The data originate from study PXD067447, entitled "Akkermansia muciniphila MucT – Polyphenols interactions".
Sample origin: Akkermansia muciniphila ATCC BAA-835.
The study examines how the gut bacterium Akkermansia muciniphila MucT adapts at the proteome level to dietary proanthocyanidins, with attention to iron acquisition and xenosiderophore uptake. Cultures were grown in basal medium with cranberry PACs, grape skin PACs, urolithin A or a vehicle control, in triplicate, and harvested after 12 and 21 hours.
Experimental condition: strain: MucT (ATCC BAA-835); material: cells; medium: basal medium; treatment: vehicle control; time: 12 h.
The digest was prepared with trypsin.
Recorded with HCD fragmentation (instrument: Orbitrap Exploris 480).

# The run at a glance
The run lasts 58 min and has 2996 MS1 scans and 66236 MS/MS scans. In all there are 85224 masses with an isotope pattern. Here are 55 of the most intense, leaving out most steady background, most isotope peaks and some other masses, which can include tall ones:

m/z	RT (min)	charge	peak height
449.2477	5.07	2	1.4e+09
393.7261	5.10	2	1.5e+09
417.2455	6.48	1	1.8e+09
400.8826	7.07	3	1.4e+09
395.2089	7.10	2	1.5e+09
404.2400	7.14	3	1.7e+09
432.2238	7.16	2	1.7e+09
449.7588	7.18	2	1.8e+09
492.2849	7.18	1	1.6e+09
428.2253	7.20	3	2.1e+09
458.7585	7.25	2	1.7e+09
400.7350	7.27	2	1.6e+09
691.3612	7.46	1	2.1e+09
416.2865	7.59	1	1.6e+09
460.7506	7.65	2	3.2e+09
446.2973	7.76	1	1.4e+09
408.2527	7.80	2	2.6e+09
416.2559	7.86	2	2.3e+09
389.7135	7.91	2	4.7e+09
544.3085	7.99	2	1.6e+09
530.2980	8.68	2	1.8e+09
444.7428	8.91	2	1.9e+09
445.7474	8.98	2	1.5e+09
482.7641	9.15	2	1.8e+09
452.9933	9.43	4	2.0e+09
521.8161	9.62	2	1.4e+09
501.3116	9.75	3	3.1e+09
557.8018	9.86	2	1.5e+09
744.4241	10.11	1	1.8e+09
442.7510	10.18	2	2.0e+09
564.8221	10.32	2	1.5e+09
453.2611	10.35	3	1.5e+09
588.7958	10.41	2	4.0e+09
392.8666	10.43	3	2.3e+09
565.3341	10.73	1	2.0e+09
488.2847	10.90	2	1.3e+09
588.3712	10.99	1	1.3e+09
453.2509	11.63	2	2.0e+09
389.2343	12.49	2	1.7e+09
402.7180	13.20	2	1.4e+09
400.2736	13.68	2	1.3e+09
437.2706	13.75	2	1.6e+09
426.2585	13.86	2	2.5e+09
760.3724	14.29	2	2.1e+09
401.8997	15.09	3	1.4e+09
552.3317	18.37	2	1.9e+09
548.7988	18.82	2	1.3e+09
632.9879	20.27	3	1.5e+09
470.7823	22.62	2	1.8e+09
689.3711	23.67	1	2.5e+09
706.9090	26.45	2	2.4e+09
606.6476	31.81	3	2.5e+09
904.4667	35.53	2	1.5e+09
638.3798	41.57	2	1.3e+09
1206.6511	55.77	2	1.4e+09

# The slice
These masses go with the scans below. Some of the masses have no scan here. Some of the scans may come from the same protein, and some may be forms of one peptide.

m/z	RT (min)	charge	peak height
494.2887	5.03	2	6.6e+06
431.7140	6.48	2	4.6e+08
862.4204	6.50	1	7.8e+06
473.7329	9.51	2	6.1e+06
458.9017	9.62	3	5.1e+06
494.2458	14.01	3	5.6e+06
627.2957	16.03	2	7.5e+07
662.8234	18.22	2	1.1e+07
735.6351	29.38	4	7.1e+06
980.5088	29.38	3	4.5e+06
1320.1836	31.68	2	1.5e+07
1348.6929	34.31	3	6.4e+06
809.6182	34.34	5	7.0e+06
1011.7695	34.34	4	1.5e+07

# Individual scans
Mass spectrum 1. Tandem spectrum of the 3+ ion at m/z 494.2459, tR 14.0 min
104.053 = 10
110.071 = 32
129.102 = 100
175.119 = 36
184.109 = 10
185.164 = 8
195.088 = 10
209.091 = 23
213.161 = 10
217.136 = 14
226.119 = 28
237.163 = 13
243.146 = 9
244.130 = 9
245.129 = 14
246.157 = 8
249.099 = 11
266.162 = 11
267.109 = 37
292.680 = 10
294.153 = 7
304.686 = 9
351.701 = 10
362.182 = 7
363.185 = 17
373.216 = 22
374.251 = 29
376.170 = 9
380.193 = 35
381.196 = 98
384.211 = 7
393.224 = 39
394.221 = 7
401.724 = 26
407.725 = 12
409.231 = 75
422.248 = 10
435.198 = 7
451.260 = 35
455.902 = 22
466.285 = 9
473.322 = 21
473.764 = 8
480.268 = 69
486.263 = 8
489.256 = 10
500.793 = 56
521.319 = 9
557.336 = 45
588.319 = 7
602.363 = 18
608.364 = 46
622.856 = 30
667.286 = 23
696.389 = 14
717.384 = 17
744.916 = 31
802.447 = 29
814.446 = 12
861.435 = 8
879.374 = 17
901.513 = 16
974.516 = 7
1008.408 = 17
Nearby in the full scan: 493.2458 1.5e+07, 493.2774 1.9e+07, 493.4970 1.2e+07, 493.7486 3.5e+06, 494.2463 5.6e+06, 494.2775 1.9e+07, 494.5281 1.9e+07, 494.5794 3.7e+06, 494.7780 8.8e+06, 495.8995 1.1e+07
Rank 1: DYRMTPDEVKAR (98%)
Peak assignments:
104.053 = 10 immonium M
110.071 = 32 ?
129.102 = 100 ?
175.119 = 36 y1+
184.109 = 10 ?
185.164 = 8 ?
195.088 = 10 ?
209.091 = 23 ?
213.161 = 10 ?
217.136 = 14 ?
226.119 = 28 ?
237.163 = 13 y4++
243.146 = 9 ?
244.130 = 9 ?
245.129 = 14 ?
246.157 = 8 y2+
249.099 = 11 ?
266.162 = 11 ?
267.109 = 37 ?
292.680 = 10 y5-H2O++
294.153 = 7 ?
304.686 = 9 ?
351.701 = 10 ?
362.182 = 7 ?
363.185 = 17 ?
373.216 = 22 ?
374.251 = 29 y3+
376.170 = 9 ?
380.193 = 35 ?
381.196 = 98 ?
384.211 = 7 ?
393.224 = 39 ?
394.221 = 7 ?
401.724 = 26 ?
407.725 = 12 y7++
409.231 = 75 ?
422.248 = 10 ?
435.198 = 7 b3+
451.260 = 35 ?
455.902 = 22 y11+++
466.285 = 9 ?
473.322 = 21 y4+
473.764 = 8 ?
480.268 = 69 ?
486.263 = 8 ?
489.256 = 10 ?
500.793 = 56 ?
521.319 = 9 ?
557.336 = 45 ?
588.319 = 7 ?
602.363 = 18 y5+
608.364 = 46 ?
622.856 = 30 ?
667.286 = 23 b5+
696.389 = 14 ?
717.384 = 17 y6+
744.916 = 31 ?
802.447 = 29 ?
814.446 = 12 y7+
861.435 = 8 ?
879.374 = 17 b7+
901.513 = 16 ?
974.516 = 7 ?
1008.408 = 17 b8+
Probable co-eluting peptide: DKNKPFMLVVGHKAPHR (4+), giving b2+ 244.13, y3+ 409.23, y4+ 480.27, y5+ 608.36, y7+ 802.45, b7+ 861.44, y8+ 901.51, b8+ 974.52

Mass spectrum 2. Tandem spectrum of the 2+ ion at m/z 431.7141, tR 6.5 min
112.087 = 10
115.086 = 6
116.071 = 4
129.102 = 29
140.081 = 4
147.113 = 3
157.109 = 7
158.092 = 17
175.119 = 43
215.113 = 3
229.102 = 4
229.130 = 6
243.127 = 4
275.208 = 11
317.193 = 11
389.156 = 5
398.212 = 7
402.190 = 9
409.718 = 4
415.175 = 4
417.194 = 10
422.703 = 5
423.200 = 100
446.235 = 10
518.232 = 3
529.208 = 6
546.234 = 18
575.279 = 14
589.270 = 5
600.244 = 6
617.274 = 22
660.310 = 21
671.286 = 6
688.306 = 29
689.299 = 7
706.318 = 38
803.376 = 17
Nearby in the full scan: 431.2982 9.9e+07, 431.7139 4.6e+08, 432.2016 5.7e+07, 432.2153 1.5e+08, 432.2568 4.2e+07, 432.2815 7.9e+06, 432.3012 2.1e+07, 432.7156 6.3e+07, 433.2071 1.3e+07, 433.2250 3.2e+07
Rank 1: RMEEAAR (99%)
Peak assignments:
112.087 = 10 immonium R-NH3
115.086 = 6 ?
116.071 = 4 ?
129.102 = 29 ?
140.081 = 4 ?
147.113 = 3 ?
157.109 = 7 y1-H2O+
158.092 = 17 y1-NH3+
175.119 = 43 y1+
215.113 = 3 ?
229.102 = 4 ?
229.130 = 6 y2-NH3+
243.127 = 4 ?
275.208 = 11 ?
317.193 = 11 y3+
389.156 = 5 ?
398.212 = 7 ?
402.190 = 9 ?
409.718 = 4 ?
415.175 = 4 ?
417.194 = 10 b3+
422.703 = 5 ?
423.200 = 100 precursor-NH3++
446.235 = 10 y4+
518.232 = 3 ?
529.208 = 6 b4-NH3+
546.234 = 18 b4+
575.279 = 14 y5+
589.270 = 5 ?
600.244 = 6 b5-NH3+
617.274 = 22 b5+
660.310 = 21 a6+
671.286 = 6 b6-NH3+
688.306 = 29 b6+
689.299 = 7 y6-NH3+
706.318 = 38 y6+
803.376 = 17 ?

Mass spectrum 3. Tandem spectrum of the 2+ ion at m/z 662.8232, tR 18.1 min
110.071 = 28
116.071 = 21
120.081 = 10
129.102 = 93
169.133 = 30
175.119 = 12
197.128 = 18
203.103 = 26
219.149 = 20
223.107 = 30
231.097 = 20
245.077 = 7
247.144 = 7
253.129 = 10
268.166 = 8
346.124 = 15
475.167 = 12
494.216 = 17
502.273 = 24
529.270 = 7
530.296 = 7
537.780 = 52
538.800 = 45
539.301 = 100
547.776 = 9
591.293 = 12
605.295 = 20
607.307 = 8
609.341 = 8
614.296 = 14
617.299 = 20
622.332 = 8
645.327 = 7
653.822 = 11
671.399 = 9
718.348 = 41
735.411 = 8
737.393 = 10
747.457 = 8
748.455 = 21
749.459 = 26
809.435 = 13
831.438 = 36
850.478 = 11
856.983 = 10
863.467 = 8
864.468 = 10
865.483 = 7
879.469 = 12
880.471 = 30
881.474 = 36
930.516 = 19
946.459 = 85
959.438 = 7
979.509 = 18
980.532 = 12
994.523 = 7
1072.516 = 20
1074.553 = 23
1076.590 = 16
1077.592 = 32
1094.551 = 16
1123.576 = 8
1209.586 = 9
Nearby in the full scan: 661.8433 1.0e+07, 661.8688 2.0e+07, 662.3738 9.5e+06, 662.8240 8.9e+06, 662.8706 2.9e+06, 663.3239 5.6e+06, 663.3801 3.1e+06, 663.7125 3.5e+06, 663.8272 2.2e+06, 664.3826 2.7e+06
Rank 1: SYKDLTDAQQR (90%)
Peak assignments:
110.071 = 28 ?
116.071 = 21 ?
120.081 = 10 ?
129.102 = 93 ?
169.133 = 30 ?
175.119 = 12 y1+
197.128 = 18 ?
203.103 = 26 ?
219.149 = 20 ?
223.107 = 30 a2+
231.097 = 20 ?
245.077 = 7 ?
247.144 = 7 ?
253.129 = 10 ?
268.166 = 8 ?
346.124 = 15 ?
475.167 = 12 ?
494.216 = 17 ?
502.273 = 24 y4+
529.270 = 7 y9-NH3++
530.296 = 7 ?
537.780 = 52 y9++
538.800 = 45 ?
539.301 = 100 ?
547.776 = 9 ?
591.293 = 12 ?
605.295 = 20 ?
607.307 = 8 b5+
609.341 = 8 ?
614.296 = 14 ?
617.299 = 20 y5+
622.332 = 8 ?
645.327 = 7 ?
653.822 = 11 precursor-H2O++
671.399 = 9 ?
718.348 = 41 y6+
735.411 = 8 ?
737.393 = 10 ?
747.457 = 8 ?
748.455 = 21 ?
749.459 = 26 ?
809.435 = 13 ?
831.438 = 36 y7+
850.478 = 11 ?
856.983 = 10 ?
863.467 = 8 ?
864.468 = 10 ?
865.483 = 7 ?
879.469 = 12 ?
880.471 = 30 ?
881.474 = 36 ?
930.516 = 19 ?
946.459 = 85 y8+
959.438 = 7 ?
979.509 = 18 ?
980.532 = 12 ?
994.523 = 7 ?
1072.516 = 20 ?
1074.553 = 23 y9+
1076.590 = 16 ?
1077.592 = 32 ?
1094.551 = 16 ?
1123.576 = 8 ?
1209.586 = 9 ?

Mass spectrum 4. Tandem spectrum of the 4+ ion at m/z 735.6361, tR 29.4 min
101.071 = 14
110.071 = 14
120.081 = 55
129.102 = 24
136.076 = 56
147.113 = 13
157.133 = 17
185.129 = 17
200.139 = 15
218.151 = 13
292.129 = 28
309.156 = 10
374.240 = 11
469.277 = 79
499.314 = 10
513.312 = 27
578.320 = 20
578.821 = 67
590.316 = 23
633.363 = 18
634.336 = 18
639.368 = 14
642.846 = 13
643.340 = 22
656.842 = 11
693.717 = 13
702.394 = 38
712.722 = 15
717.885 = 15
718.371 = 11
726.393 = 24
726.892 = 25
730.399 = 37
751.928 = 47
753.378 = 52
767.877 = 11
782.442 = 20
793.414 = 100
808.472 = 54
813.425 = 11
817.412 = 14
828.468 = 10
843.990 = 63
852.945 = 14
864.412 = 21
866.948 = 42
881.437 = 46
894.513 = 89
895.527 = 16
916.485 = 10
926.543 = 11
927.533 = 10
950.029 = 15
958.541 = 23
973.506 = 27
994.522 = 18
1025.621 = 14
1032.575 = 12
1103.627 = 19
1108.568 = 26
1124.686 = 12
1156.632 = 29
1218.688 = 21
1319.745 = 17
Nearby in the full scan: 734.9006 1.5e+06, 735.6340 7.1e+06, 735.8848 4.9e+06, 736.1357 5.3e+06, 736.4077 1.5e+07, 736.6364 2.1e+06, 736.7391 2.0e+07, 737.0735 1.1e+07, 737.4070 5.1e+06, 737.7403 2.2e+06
Rank 1: SGRVLKDAVVVSSGDDFVNIQYTDGVAK (99%)
Peak assignments:
101.071 = 14 immonium Q
110.071 = 14 ?
120.081 = 55 immonium F
129.102 = 24 y1-H2O+
136.076 = 56 immonium Y
147.113 = 13 y1+
157.133 = 17 ?
185.129 = 17 ?
200.139 = 15 y2-H2O+
218.151 = 13 y2+
292.129 = 28 ?
309.156 = 10 ?
374.240 = 11 y4+
469.277 = 79 ?
499.314 = 10 ?
513.312 = 27 b5+
578.320 = 20 ?
578.821 = 67 ?
590.316 = 23 y6+
633.363 = 18 ?
634.336 = 18 ?
639.368 = 14 ?
642.846 = 13 ?
643.340 = 22 ?
656.842 = 11 ?
693.717 = 13 ?
702.394 = 38 ?
712.722 = 15 ?
717.885 = 15 ?
718.371 = 11 ?
726.393 = 24 ?
726.892 = 25 b15-H2O++
730.399 = 37 ?
751.928 = 47 ?
753.378 = 52 y7+
767.877 = 11 ?
782.442 = 20 ?
793.414 = 100 b16++
808.472 = 54 ?
813.425 = 11 ?
817.412 = 14 ?
828.468 = 10 ?
843.990 = 63 ?
852.945 = 14 ?
864.412 = 21 y8-NH3+
866.948 = 42 b17++
881.437 = 46 y8+
894.513 = 89 ?
895.527 = 16 ?
916.485 = 10 b18++
926.543 = 11 b9+
927.533 = 10 ?
950.029 = 15 ?
958.541 = 23 ?
973.506 = 27 b19++
994.522 = 18 y9+
1025.621 = 14 b10+
1032.575 = 12 ?
1103.627 = 19 ?
1108.568 = 26 y10+
1124.686 = 12 b11+
1156.632 = 29 ?
1218.688 = 21 ?
1319.745 = 17 ?
Probable co-eluting peptide: AGYQTAIVGKWHLEAIPPGAK (3+), giving b3+ 292.13, y5+ 469.28, y8+ 782.44, y9+ 895.53

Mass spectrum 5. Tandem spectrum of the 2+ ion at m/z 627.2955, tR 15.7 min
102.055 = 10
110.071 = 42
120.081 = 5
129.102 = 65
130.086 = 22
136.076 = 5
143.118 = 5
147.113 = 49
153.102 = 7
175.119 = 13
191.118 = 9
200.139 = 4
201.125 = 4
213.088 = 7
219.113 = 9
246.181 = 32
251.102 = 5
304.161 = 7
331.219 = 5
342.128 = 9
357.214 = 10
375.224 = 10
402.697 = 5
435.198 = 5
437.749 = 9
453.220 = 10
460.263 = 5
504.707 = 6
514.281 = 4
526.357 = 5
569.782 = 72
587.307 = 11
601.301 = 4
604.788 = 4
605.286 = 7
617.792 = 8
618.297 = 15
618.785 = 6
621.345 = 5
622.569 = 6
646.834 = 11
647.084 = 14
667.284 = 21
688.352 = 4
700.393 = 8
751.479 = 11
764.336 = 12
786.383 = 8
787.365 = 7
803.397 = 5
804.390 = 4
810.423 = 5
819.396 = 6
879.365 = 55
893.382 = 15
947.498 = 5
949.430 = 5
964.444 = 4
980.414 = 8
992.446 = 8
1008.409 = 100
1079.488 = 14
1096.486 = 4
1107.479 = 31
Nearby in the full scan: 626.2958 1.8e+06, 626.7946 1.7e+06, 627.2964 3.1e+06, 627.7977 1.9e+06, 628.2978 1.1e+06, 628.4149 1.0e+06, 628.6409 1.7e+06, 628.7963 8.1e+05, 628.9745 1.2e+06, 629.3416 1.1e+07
Against scan 1, the neutral mass is about 227.14 Da lighter. The peaks in common include scan 1's b3+, b5+, b7+ and b8+. Shifted by that mass: that scan's y3+ to 147.11 (y1+ here), y4+ to 246.18 (y2+ here), y5+ to 375.22 (y3+ here), y7+ to 587.31 (y5+ here).
Rank 1: DYRMTPDEVK (98%)
Peak assignments:
102.055 = 10 immonium E
110.071 = 42 ?
120.081 = 5 ?
129.102 = 65 y1-H2O+
130.086 = 22 y1-NH3+
136.076 = 5 immonium Y
143.118 = 5 ?
147.113 = 49 y1+
153.102 = 7 ?
175.119 = 13 ?
191.118 = 9 ?
200.139 = 4 ?
201.125 = 4 ?
213.088 = 7 int. PD
219.113 = 9 ?
246.181 = 32 y2+
251.102 = 5 a2+
304.161 = 7 ?
331.219 = 5 ?
342.128 = 9 int. PDE
357.214 = 10 y3-H2O+
375.224 = 10 y3+
402.697 = 5 ?
435.198 = 5 b3+
437.749 = 9 ?
453.220 = 10 ?
460.263 = 5 ?
504.707 = 6 b8++
514.281 = 4 ?
526.357 = 5 ?
569.782 = 72 y9++
587.307 = 11 y5+
601.301 = 4 ?
604.788 = 4 ?
605.286 = 7 ?
617.792 = 8 ?
618.297 = 15 precursor-H2O++
618.785 = 6 precursor-NH3++
621.345 = 5 ?
622.569 = 6 ?
646.834 = 11 ?
647.084 = 14 ?
667.284 = 21 b5+
688.352 = 4 y6+
700.393 = 8 ?
751.479 = 11 ?
764.336 = 12 b6+
786.383 = 8 ?
787.365 = 7 ?
803.397 = 5 ?
804.390 = 4 ?
810.423 = 5 ?
819.396 = 6 y7+
879.365 = 55 b7+
893.382 = 15 ?
947.498 = 5 ?
949.430 = 5 ?
964.444 = 4 ?
980.414 = 8 a8+
992.446 = 8 ?
1008.409 = 100 b8+
1079.488 = 14 a9+
1096.486 = 4 ?
1107.479 = 31 b9+

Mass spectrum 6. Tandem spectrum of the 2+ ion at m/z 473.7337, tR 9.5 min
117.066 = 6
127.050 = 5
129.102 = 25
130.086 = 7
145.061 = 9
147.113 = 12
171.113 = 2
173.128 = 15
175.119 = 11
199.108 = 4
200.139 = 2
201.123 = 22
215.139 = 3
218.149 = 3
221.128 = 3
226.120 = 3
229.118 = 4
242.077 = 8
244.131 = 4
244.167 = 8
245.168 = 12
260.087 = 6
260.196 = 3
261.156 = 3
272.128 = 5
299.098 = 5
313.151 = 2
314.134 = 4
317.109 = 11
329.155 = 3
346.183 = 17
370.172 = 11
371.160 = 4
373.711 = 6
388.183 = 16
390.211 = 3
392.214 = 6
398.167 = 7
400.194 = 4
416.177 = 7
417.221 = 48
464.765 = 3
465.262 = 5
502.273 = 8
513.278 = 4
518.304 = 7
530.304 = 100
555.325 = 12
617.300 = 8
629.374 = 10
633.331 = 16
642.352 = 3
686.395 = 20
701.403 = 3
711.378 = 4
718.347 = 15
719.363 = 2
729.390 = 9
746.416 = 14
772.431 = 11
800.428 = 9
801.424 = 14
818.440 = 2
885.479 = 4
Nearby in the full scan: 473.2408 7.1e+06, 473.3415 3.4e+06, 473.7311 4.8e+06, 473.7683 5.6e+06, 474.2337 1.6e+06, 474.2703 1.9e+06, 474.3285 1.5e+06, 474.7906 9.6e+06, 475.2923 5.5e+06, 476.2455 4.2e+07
Compared with scan 3, this peptide measures about 378.18 Da lighter. Shared peaks include that scan's y1+, y4+, y5+ and y6+.
Rank 1: DLTDAQQR (90%)
Peak assignments:
117.066 = 6 ?
127.050 = 5 ?
129.102 = 25 ?
130.086 = 7 ?
145.061 = 9 ?
147.113 = 12 ?
171.113 = 2 ?
173.128 = 15 ?
175.119 = 11 y1+
199.108 = 4 ?
200.139 = 2 ?
201.123 = 22 a2+
215.139 = 3 ?
218.149 = 3 ?
221.128 = 3 ?
226.120 = 3 ?
229.118 = 4 b2+
242.077 = 8 ?
244.131 = 4 ?
244.167 = 8 ?
245.168 = 12 ?
260.087 = 6 ?
260.196 = 3 ?
261.156 = 3 ?
272.128 = 5 ?
299.098 = 5 ?
313.151 = 2 ?
314.134 = 4 ?
317.109 = 11 ?
329.155 = 3 ?
346.183 = 17 ?
370.172 = 11 ?
371.160 = 4 ?
373.711 = 6 ?
388.183 = 16 ?
390.211 = 3 ?
392.214 = 6 ?
398.167 = 7 ?
400.194 = 4 ?
416.177 = 7 ?
417.221 = 48 ?
464.765 = 3 ?
465.262 = 5 ?
502.273 = 8 y4+
513.278 = 4 ?
518.304 = 7 ?
530.304 = 100 ?
555.325 = 12 ?
617.300 = 8 y5+
629.374 = 10 ?
633.331 = 16 ?
642.352 = 3 ?
686.395 = 20 ?
701.403 = 3 ?
711.378 = 4 ?
718.347 = 15 y6+
719.363 = 2 ?
729.390 = 9 ?
746.416 = 14 ?
772.431 = 11 ?
800.428 = 9 ?
801.424 = 14 ?
818.440 = 2 ?
885.479 = 4 ?
Probable co-eluting peptide: GSDGVIAGNR (2+), giving b2+ 145.06, b3+ 260.09, b4+ 317.11, y3+ 346.18, b5+ 416.18, y4+ 417.22, y5+ 530.30, y6+ 629.37, y7+ 686.40, y8+ 801.42

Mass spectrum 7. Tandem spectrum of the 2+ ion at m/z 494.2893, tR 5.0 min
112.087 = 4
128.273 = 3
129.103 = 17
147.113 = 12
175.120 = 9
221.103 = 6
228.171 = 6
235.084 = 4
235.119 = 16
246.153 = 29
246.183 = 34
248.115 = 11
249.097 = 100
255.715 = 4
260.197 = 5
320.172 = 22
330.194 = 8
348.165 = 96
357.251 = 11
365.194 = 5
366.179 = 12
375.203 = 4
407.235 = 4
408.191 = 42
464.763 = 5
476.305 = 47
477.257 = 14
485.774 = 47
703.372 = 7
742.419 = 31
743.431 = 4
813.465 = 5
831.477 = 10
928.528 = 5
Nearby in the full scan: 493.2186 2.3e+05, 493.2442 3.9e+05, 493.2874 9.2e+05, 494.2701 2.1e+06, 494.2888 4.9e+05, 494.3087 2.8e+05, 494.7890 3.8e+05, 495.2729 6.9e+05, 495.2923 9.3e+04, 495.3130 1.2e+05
Rank 1: RKKAEEAR (98%)
Peak assignments:
112.087 = 4 immonium R-NH3
128.273 = 3 ?
129.103 = 17 ?
147.113 = 12 ?
175.120 = 9 y1+
221.103 = 6 ?
228.171 = 6 ?
235.084 = 4 ?
235.119 = 16 ?
246.153 = 29 y2+
246.183 = 34 ?
248.115 = 11 ?
249.097 = 100 ?
255.715 = 4 ?
260.197 = 5 ?
320.172 = 22 ?
330.194 = 8 ?
348.165 = 96 ?
357.251 = 11 ?
365.194 = 5 ?
366.179 = 12 ?
375.203 = 4 y3+
407.235 = 4 b7++
408.191 = 42 ?
464.763 = 5 ?
476.305 = 47 ?
477.257 = 14 ?
485.774 = 47 precursor-NH3++
703.372 = 7 y6+
742.419 = 31 b6+
743.431 = 4 ?
813.465 = 5 b7+
831.477 = 10 y7+
928.528 = 5 ?

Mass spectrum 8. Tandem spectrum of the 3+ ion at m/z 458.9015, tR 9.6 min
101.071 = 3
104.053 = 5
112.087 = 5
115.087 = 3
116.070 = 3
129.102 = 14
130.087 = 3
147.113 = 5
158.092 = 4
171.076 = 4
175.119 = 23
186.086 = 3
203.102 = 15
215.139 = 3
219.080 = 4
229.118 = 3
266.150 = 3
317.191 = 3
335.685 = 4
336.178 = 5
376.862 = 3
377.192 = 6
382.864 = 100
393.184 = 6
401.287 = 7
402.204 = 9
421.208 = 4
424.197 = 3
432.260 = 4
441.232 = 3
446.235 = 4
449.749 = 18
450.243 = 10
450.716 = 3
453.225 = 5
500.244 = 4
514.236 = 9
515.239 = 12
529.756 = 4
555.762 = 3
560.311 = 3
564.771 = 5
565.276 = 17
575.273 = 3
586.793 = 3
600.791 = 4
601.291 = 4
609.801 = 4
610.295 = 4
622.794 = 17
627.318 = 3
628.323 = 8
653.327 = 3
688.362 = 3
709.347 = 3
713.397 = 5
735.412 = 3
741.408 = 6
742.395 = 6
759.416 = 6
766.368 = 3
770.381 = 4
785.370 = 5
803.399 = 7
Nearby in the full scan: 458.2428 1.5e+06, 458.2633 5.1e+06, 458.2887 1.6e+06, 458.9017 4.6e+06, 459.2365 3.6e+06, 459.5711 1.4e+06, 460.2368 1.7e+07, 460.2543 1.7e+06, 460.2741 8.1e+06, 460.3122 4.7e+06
Relative to scan 2, the neutral mass is about 512.27 Da heavier. Recurring here: that scan's y1+, y3+, y4+ and y5+.
Rank 1: LDQRRMEEAAR (99%)
Peak assignments:
101.071 = 3 immonium Q
104.053 = 5 immonium M
112.087 = 5 immonium R-NH3
115.087 = 3 ?
116.070 = 3 ?
129.102 = 14 ?
130.087 = 3 ?
147.113 = 5 ?
158.092 = 4 y1-NH3+
171.076 = 4 ?
175.119 = 23 y1+
186.086 = 3 ?
203.102 = 15 ?
215.139 = 3 ?
219.080 = 4 ?
229.118 = 3 b2+
266.150 = 3 ?
317.191 = 3 y3+
335.685 = 4 ?
336.178 = 5 ?
376.862 = 3 ?
377.192 = 6 ?
382.864 = 100 y9+++
393.184 = 6 ?
401.287 = 7 ?
402.204 = 9 ?
421.208 = 4 y10+++
424.197 = 3 ?
432.260 = 4 ?
441.232 = 3 ?
446.235 = 4 y4+
449.749 = 18 ?
450.243 = 10 ?
450.716 = 3 ?
453.225 = 5 precursor-NH3+++
500.244 = 4 ?
514.236 = 9 ?
515.239 = 12 ?
529.756 = 4 b8++
555.762 = 3 ?
560.311 = 3 ?
564.771 = 5 ?
565.276 = 17 b9++
575.273 = 3 y5+
586.793 = 3 ?
600.791 = 4 b10++
601.291 = 4 b10++ iso1
609.801 = 4 ?
610.295 = 4 ?
622.794 = 17 y10-NH3++
627.318 = 3 ?
628.323 = 8 ?
653.327 = 3 ?
688.362 = 3 ?
709.347 = 3 ?
713.397 = 5 ?
735.412 = 3 ?
741.408 = 6 ?
742.395 = 6 ?
759.416 = 6 ?
766.368 = 3 ?
770.381 = 4 ?
785.370 = 5 ?
803.399 = 7 ?

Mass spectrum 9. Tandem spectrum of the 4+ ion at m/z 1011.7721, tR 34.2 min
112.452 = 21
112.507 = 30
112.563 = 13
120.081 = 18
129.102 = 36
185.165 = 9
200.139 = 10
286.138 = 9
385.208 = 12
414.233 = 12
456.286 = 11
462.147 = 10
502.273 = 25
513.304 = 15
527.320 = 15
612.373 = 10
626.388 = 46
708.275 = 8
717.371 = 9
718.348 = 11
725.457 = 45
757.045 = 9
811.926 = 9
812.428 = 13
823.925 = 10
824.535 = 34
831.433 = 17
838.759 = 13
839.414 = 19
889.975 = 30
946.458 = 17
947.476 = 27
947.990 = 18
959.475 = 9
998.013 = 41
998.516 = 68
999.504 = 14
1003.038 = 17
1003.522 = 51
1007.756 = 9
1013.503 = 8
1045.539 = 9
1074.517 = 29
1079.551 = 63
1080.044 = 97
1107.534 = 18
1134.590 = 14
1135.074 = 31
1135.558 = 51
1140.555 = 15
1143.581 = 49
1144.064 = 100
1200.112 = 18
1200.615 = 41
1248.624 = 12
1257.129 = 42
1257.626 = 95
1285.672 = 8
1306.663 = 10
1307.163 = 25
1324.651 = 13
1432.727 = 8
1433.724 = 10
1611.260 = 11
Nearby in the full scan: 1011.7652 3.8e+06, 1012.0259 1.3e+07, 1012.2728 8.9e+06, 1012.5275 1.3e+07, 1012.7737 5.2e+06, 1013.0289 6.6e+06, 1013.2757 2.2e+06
Relative to scan 3, this peptide measures about 2719.43 Da heavier. Recurring here: that scan's y4+, y6+, y7+ and y8+.
Rank 1: VLKDAVVVSSGDDFVNIQYTDGVAKVSYKDLTDAQQR (99%)
Peak assignments:
112.452 = 21 ?
112.507 = 30 ?
112.563 = 13 ?
120.081 = 18 immonium F
129.102 = 36 ?
185.165 = 9 a2+
200.139 = 10 ?
286.138 = 9 int. DAV
385.208 = 12 int. DAVV
414.233 = 12 int. KDAV
456.286 = 11 b4+
462.147 = 10 ?
502.273 = 25 y4+
513.304 = 15 ?
527.320 = 15 b5+
612.373 = 10 ?
626.388 = 46 b6+
708.275 = 8 ?
717.371 = 9 ?
718.348 = 11 y6+
725.457 = 45 b7+
757.045 = 9 ?
811.926 = 9 y14++
812.428 = 13 y14++ iso1
823.925 = 10 ?
824.535 = 34 b8+
831.433 = 17 y7+
838.759 = 13 ?
839.414 = 19 ?
889.975 = 30 y16++
946.458 = 17 y8+
947.476 = 27 y17++
947.990 = 18 ?
959.475 = 9 ?
998.013 = 41 y18++
998.516 = 68 y18++ iso1
999.504 = 14 ?
1003.038 = 17 ?
1003.522 = 51 ?
1007.756 = 9 ?
1013.503 = 8 ?
1045.539 = 9 ?
1074.517 = 29 ?
1079.551 = 63 y19++
1080.044 = 97 y19++ iso1
1107.534 = 18 ?
1134.590 = 14 ?
1135.074 = 31 y20-NH3++
1135.558 = 51 ?
1140.555 = 15 ?
1143.581 = 49 y20++
1144.064 = 100 ?
1200.112 = 18 y21++
1200.615 = 41 y21++ iso1
1248.624 = 12 y22-NH3++
1257.129 = 42 y22++
1257.626 = 95 y22++ iso1
1285.672 = 8 b13+
1306.663 = 10 y23++
1307.163 = 25 y23++ iso1
1324.651 = 13 y11+
1432.727 = 8 b14+
1433.724 = 10 b14+ iso1
1611.260 = 11 ?

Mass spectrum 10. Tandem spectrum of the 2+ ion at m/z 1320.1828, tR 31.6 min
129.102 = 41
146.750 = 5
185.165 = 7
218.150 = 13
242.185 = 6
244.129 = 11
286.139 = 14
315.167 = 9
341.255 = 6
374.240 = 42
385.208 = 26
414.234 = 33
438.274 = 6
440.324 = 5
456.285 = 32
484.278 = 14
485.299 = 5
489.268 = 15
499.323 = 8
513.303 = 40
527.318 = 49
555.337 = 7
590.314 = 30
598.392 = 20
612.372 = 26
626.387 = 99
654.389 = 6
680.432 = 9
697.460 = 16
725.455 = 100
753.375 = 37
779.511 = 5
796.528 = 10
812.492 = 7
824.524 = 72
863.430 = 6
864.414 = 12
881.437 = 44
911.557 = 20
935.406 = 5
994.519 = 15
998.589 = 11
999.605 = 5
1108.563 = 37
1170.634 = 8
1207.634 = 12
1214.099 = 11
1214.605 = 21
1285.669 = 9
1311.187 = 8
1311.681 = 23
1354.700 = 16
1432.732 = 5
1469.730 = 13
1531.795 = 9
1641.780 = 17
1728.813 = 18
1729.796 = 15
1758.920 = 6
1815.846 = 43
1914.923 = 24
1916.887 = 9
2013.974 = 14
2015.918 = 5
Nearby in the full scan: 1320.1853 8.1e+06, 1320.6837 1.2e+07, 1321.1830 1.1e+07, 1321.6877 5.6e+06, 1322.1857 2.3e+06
Against scan 4, this peptide measures about 300.16 Da lighter. The peaks in common include that scan's y2+, y4+, y6+, y7+, y8+, y9+ and y10+. Moved by the same mass: that scan's b9+ to 626.39 (b6+ here), b10+ to 725.46 (b7+ here), b11+ to 824.52 (b8+ here).
Rank 1: VLKDAVVVSSGDDFVNIQYTDGVAK (99%)
Peak assignments:
129.102 = 41 y1-H2O+
146.750 = 5 ?
185.165 = 7 a2+
218.150 = 13 y2+
242.185 = 6 int. LK
244.129 = 11 int. KD
286.139 = 14 int. DAV
315.167 = 9 int. KDA
341.255 = 6 b3+
374.240 = 42 y4+
385.208 = 26 int. DAVV
414.234 = 33 int. KDAV
438.274 = 6 b4-H2O+
440.324 = 5 ?
456.285 = 32 b4+
484.278 = 14 ?
485.299 = 5 ?
489.268 = 15 y5+
499.323 = 8 a5+
513.303 = 40 ?
527.318 = 49 b5+
555.337 = 7 ?
590.314 = 30 y6+
598.392 = 20 a6+
612.372 = 26 ?
626.387 = 99 b6+
654.389 = 6 ?
680.432 = 9 ?
697.460 = 16 a7+
725.455 = 100 b7+
753.375 = 37 y7+
779.511 = 5 ?
796.528 = 10 a8+
812.492 = 7 ?
824.524 = 72 b8+
863.430 = 6 y8-H2O+
864.414 = 12 y8-NH3+
881.437 = 44 y8+
911.557 = 20 b9+
935.406 = 5 ?
994.519 = 15 y9+
998.589 = 11 b10+
999.605 = 5 ?
1108.563 = 37 y10+
1170.634 = 8 b12+
1207.634 = 12 y11+
1214.099 = 11 y23++
1214.605 = 21 y23++ iso1
1285.669 = 9 b13+
1311.187 = 8 precursor-H2O++
1311.681 = 23 precursor-NH3++
1354.700 = 16 y12+
1432.732 = 5 b14+
1469.730 = 13 y13+
1531.795 = 9 b15+
1641.780 = 17 y15+
1728.813 = 18 y16+
1729.796 = 15 ?
1758.920 = 6 b17+
1815.846 = 43 y17+
1914.923 = 24 y18+
1916.887 = 9 ?
2013.974 = 14 y19+
2015.918 = 5 ?

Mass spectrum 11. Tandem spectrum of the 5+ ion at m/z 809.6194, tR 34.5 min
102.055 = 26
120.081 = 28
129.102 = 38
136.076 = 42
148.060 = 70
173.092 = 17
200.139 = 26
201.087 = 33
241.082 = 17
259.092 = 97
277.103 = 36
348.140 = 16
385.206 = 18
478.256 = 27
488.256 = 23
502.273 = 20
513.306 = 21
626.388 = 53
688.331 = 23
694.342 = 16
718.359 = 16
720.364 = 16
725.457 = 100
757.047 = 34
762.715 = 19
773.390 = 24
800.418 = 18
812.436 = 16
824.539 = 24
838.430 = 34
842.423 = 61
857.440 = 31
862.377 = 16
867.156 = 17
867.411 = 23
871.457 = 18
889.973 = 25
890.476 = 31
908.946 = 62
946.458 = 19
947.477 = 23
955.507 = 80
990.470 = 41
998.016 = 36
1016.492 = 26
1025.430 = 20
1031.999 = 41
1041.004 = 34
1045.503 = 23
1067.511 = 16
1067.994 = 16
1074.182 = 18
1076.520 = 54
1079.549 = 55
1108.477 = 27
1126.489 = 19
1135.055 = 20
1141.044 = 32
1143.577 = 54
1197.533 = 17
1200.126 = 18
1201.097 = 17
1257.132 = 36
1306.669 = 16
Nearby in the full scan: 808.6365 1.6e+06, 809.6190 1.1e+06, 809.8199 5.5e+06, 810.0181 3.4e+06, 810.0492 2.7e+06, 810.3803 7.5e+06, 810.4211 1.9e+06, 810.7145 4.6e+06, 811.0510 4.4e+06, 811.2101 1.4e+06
Same neutral mass as scan 9, at another charge and at about the same time. The peaks in common include that scan's y16++, y17++, y18++, y19++, y20++, y21++, y22++ and y23++.
Rank 1: VLKDAVVVSSGDDFVNIQYTDGVAKVSYKDLTDAQQR (90%)
Peak assignments:
102.055 = 26 ?
120.081 = 28 immonium F
129.102 = 38 ?
136.076 = 42 immonium Y
148.060 = 70 ?
173.092 = 17 ?
200.139 = 26 ?
201.087 = 33 ?
241.082 = 17 ?
259.092 = 97 ?
277.103 = 36 ?
348.140 = 16 ?
385.206 = 18 int. DAVV
478.256 = 27 ?
488.256 = 23 ?
502.273 = 20 y4+
513.306 = 21 ?
626.388 = 53 b6+
688.331 = 23 ?
694.342 = 16 ?
718.359 = 16 y6+
720.364 = 16 ?
725.457 = 100 b7+
757.047 = 34 ?
762.715 = 19 y20+++
773.390 = 24 ?
800.418 = 18 y21+++
812.436 = 16 ?
824.539 = 24 b8+
838.430 = 34 y22+++
842.423 = 61 ?
857.440 = 31 ?
862.377 = 16 ?
867.156 = 17 ?
867.411 = 23 ?
871.457 = 18 y23+++
889.973 = 25 y16++
890.476 = 31 y16++ iso1
908.946 = 62 ?
946.458 = 19 y8+
947.477 = 23 y17++
955.507 = 80 ?
990.470 = 41 ?
998.016 = 36 y18++
1016.492 = 26 ?
1025.430 = 20 ?
1031.999 = 41 ?
1041.004 = 34 ?
1045.503 = 23 ?
1067.511 = 16 ?
1067.994 = 16 ?
1074.182 = 18 y29+++
1076.520 = 54 ?
1079.549 = 55 y19++
1108.477 = 27 ?
1126.489 = 19 ?
1135.055 = 20 y20-NH3++
1141.044 = 32 ?
1143.577 = 54 y20++
1197.533 = 17 ?
1200.126 = 18 y21++
1201.097 = 17 ?
1257.132 = 36 y22++
1306.669 = 16 y23++

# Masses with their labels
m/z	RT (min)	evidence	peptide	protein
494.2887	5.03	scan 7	RKKAEEAR	Uncharacterized protein (B2UKX5)
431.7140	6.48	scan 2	RMEEAAR	Uncharacterized protein (B2UKX5)
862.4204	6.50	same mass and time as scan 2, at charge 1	RMEEAAR	Uncharacterized protein (B2UKX5)
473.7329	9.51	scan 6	DLTDAQQR	Uncharacterized protein (B2UKX5)
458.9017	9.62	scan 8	LDQRRMEEAAR	Uncharacterized protein (B2UKX5)
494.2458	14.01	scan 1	DYRMTPDEVKAR	Uncharacterized protein (B2UKX5)
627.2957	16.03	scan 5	DYRMTPDEVK	Uncharacterized protein (B2UKX5)
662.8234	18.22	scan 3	SYKDLTDAQQR	Uncharacterized protein (B2UKX5)
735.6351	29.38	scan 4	SGRVLKDAVVVSSGDDFVNIQYTDGVAK	Uncharacterized protein (B2UKX5)
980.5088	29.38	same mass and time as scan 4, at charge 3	SGRVLKDAVVVSSGDDFVNIQYTDGVAK	Uncharacterized protein (B2UKX5)
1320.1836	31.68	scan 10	VLKDAVVVSSGDDFVNIQYTDGVAK	Uncharacterized protein (B2UKX5)
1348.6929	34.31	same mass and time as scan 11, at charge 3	VLKDAVVVSSGDDFVNIQYTDGVAKVSYKDLTDAQQR	Uncharacterized protein (B2UKX5)
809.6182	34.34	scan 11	VLKDAVVVSSGDDFVNIQYTDGVAKVSYKDLTDAQQR	Uncharacterized protein (B2UKX5)
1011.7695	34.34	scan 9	VLKDAVVVSSGDDFVNIQYTDGVAKVSYKDLTDAQQR	Uncharacterized protein (B2UKX5)

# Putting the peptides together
- Scans 1, 2, 3, 4, 5, 6, 7, 8, 9, 10 and 11: 10 peptides of Uncharacterized protein (Amuc_1426, B2UKX5). These scans cover residues 26-96 of its 277 residues.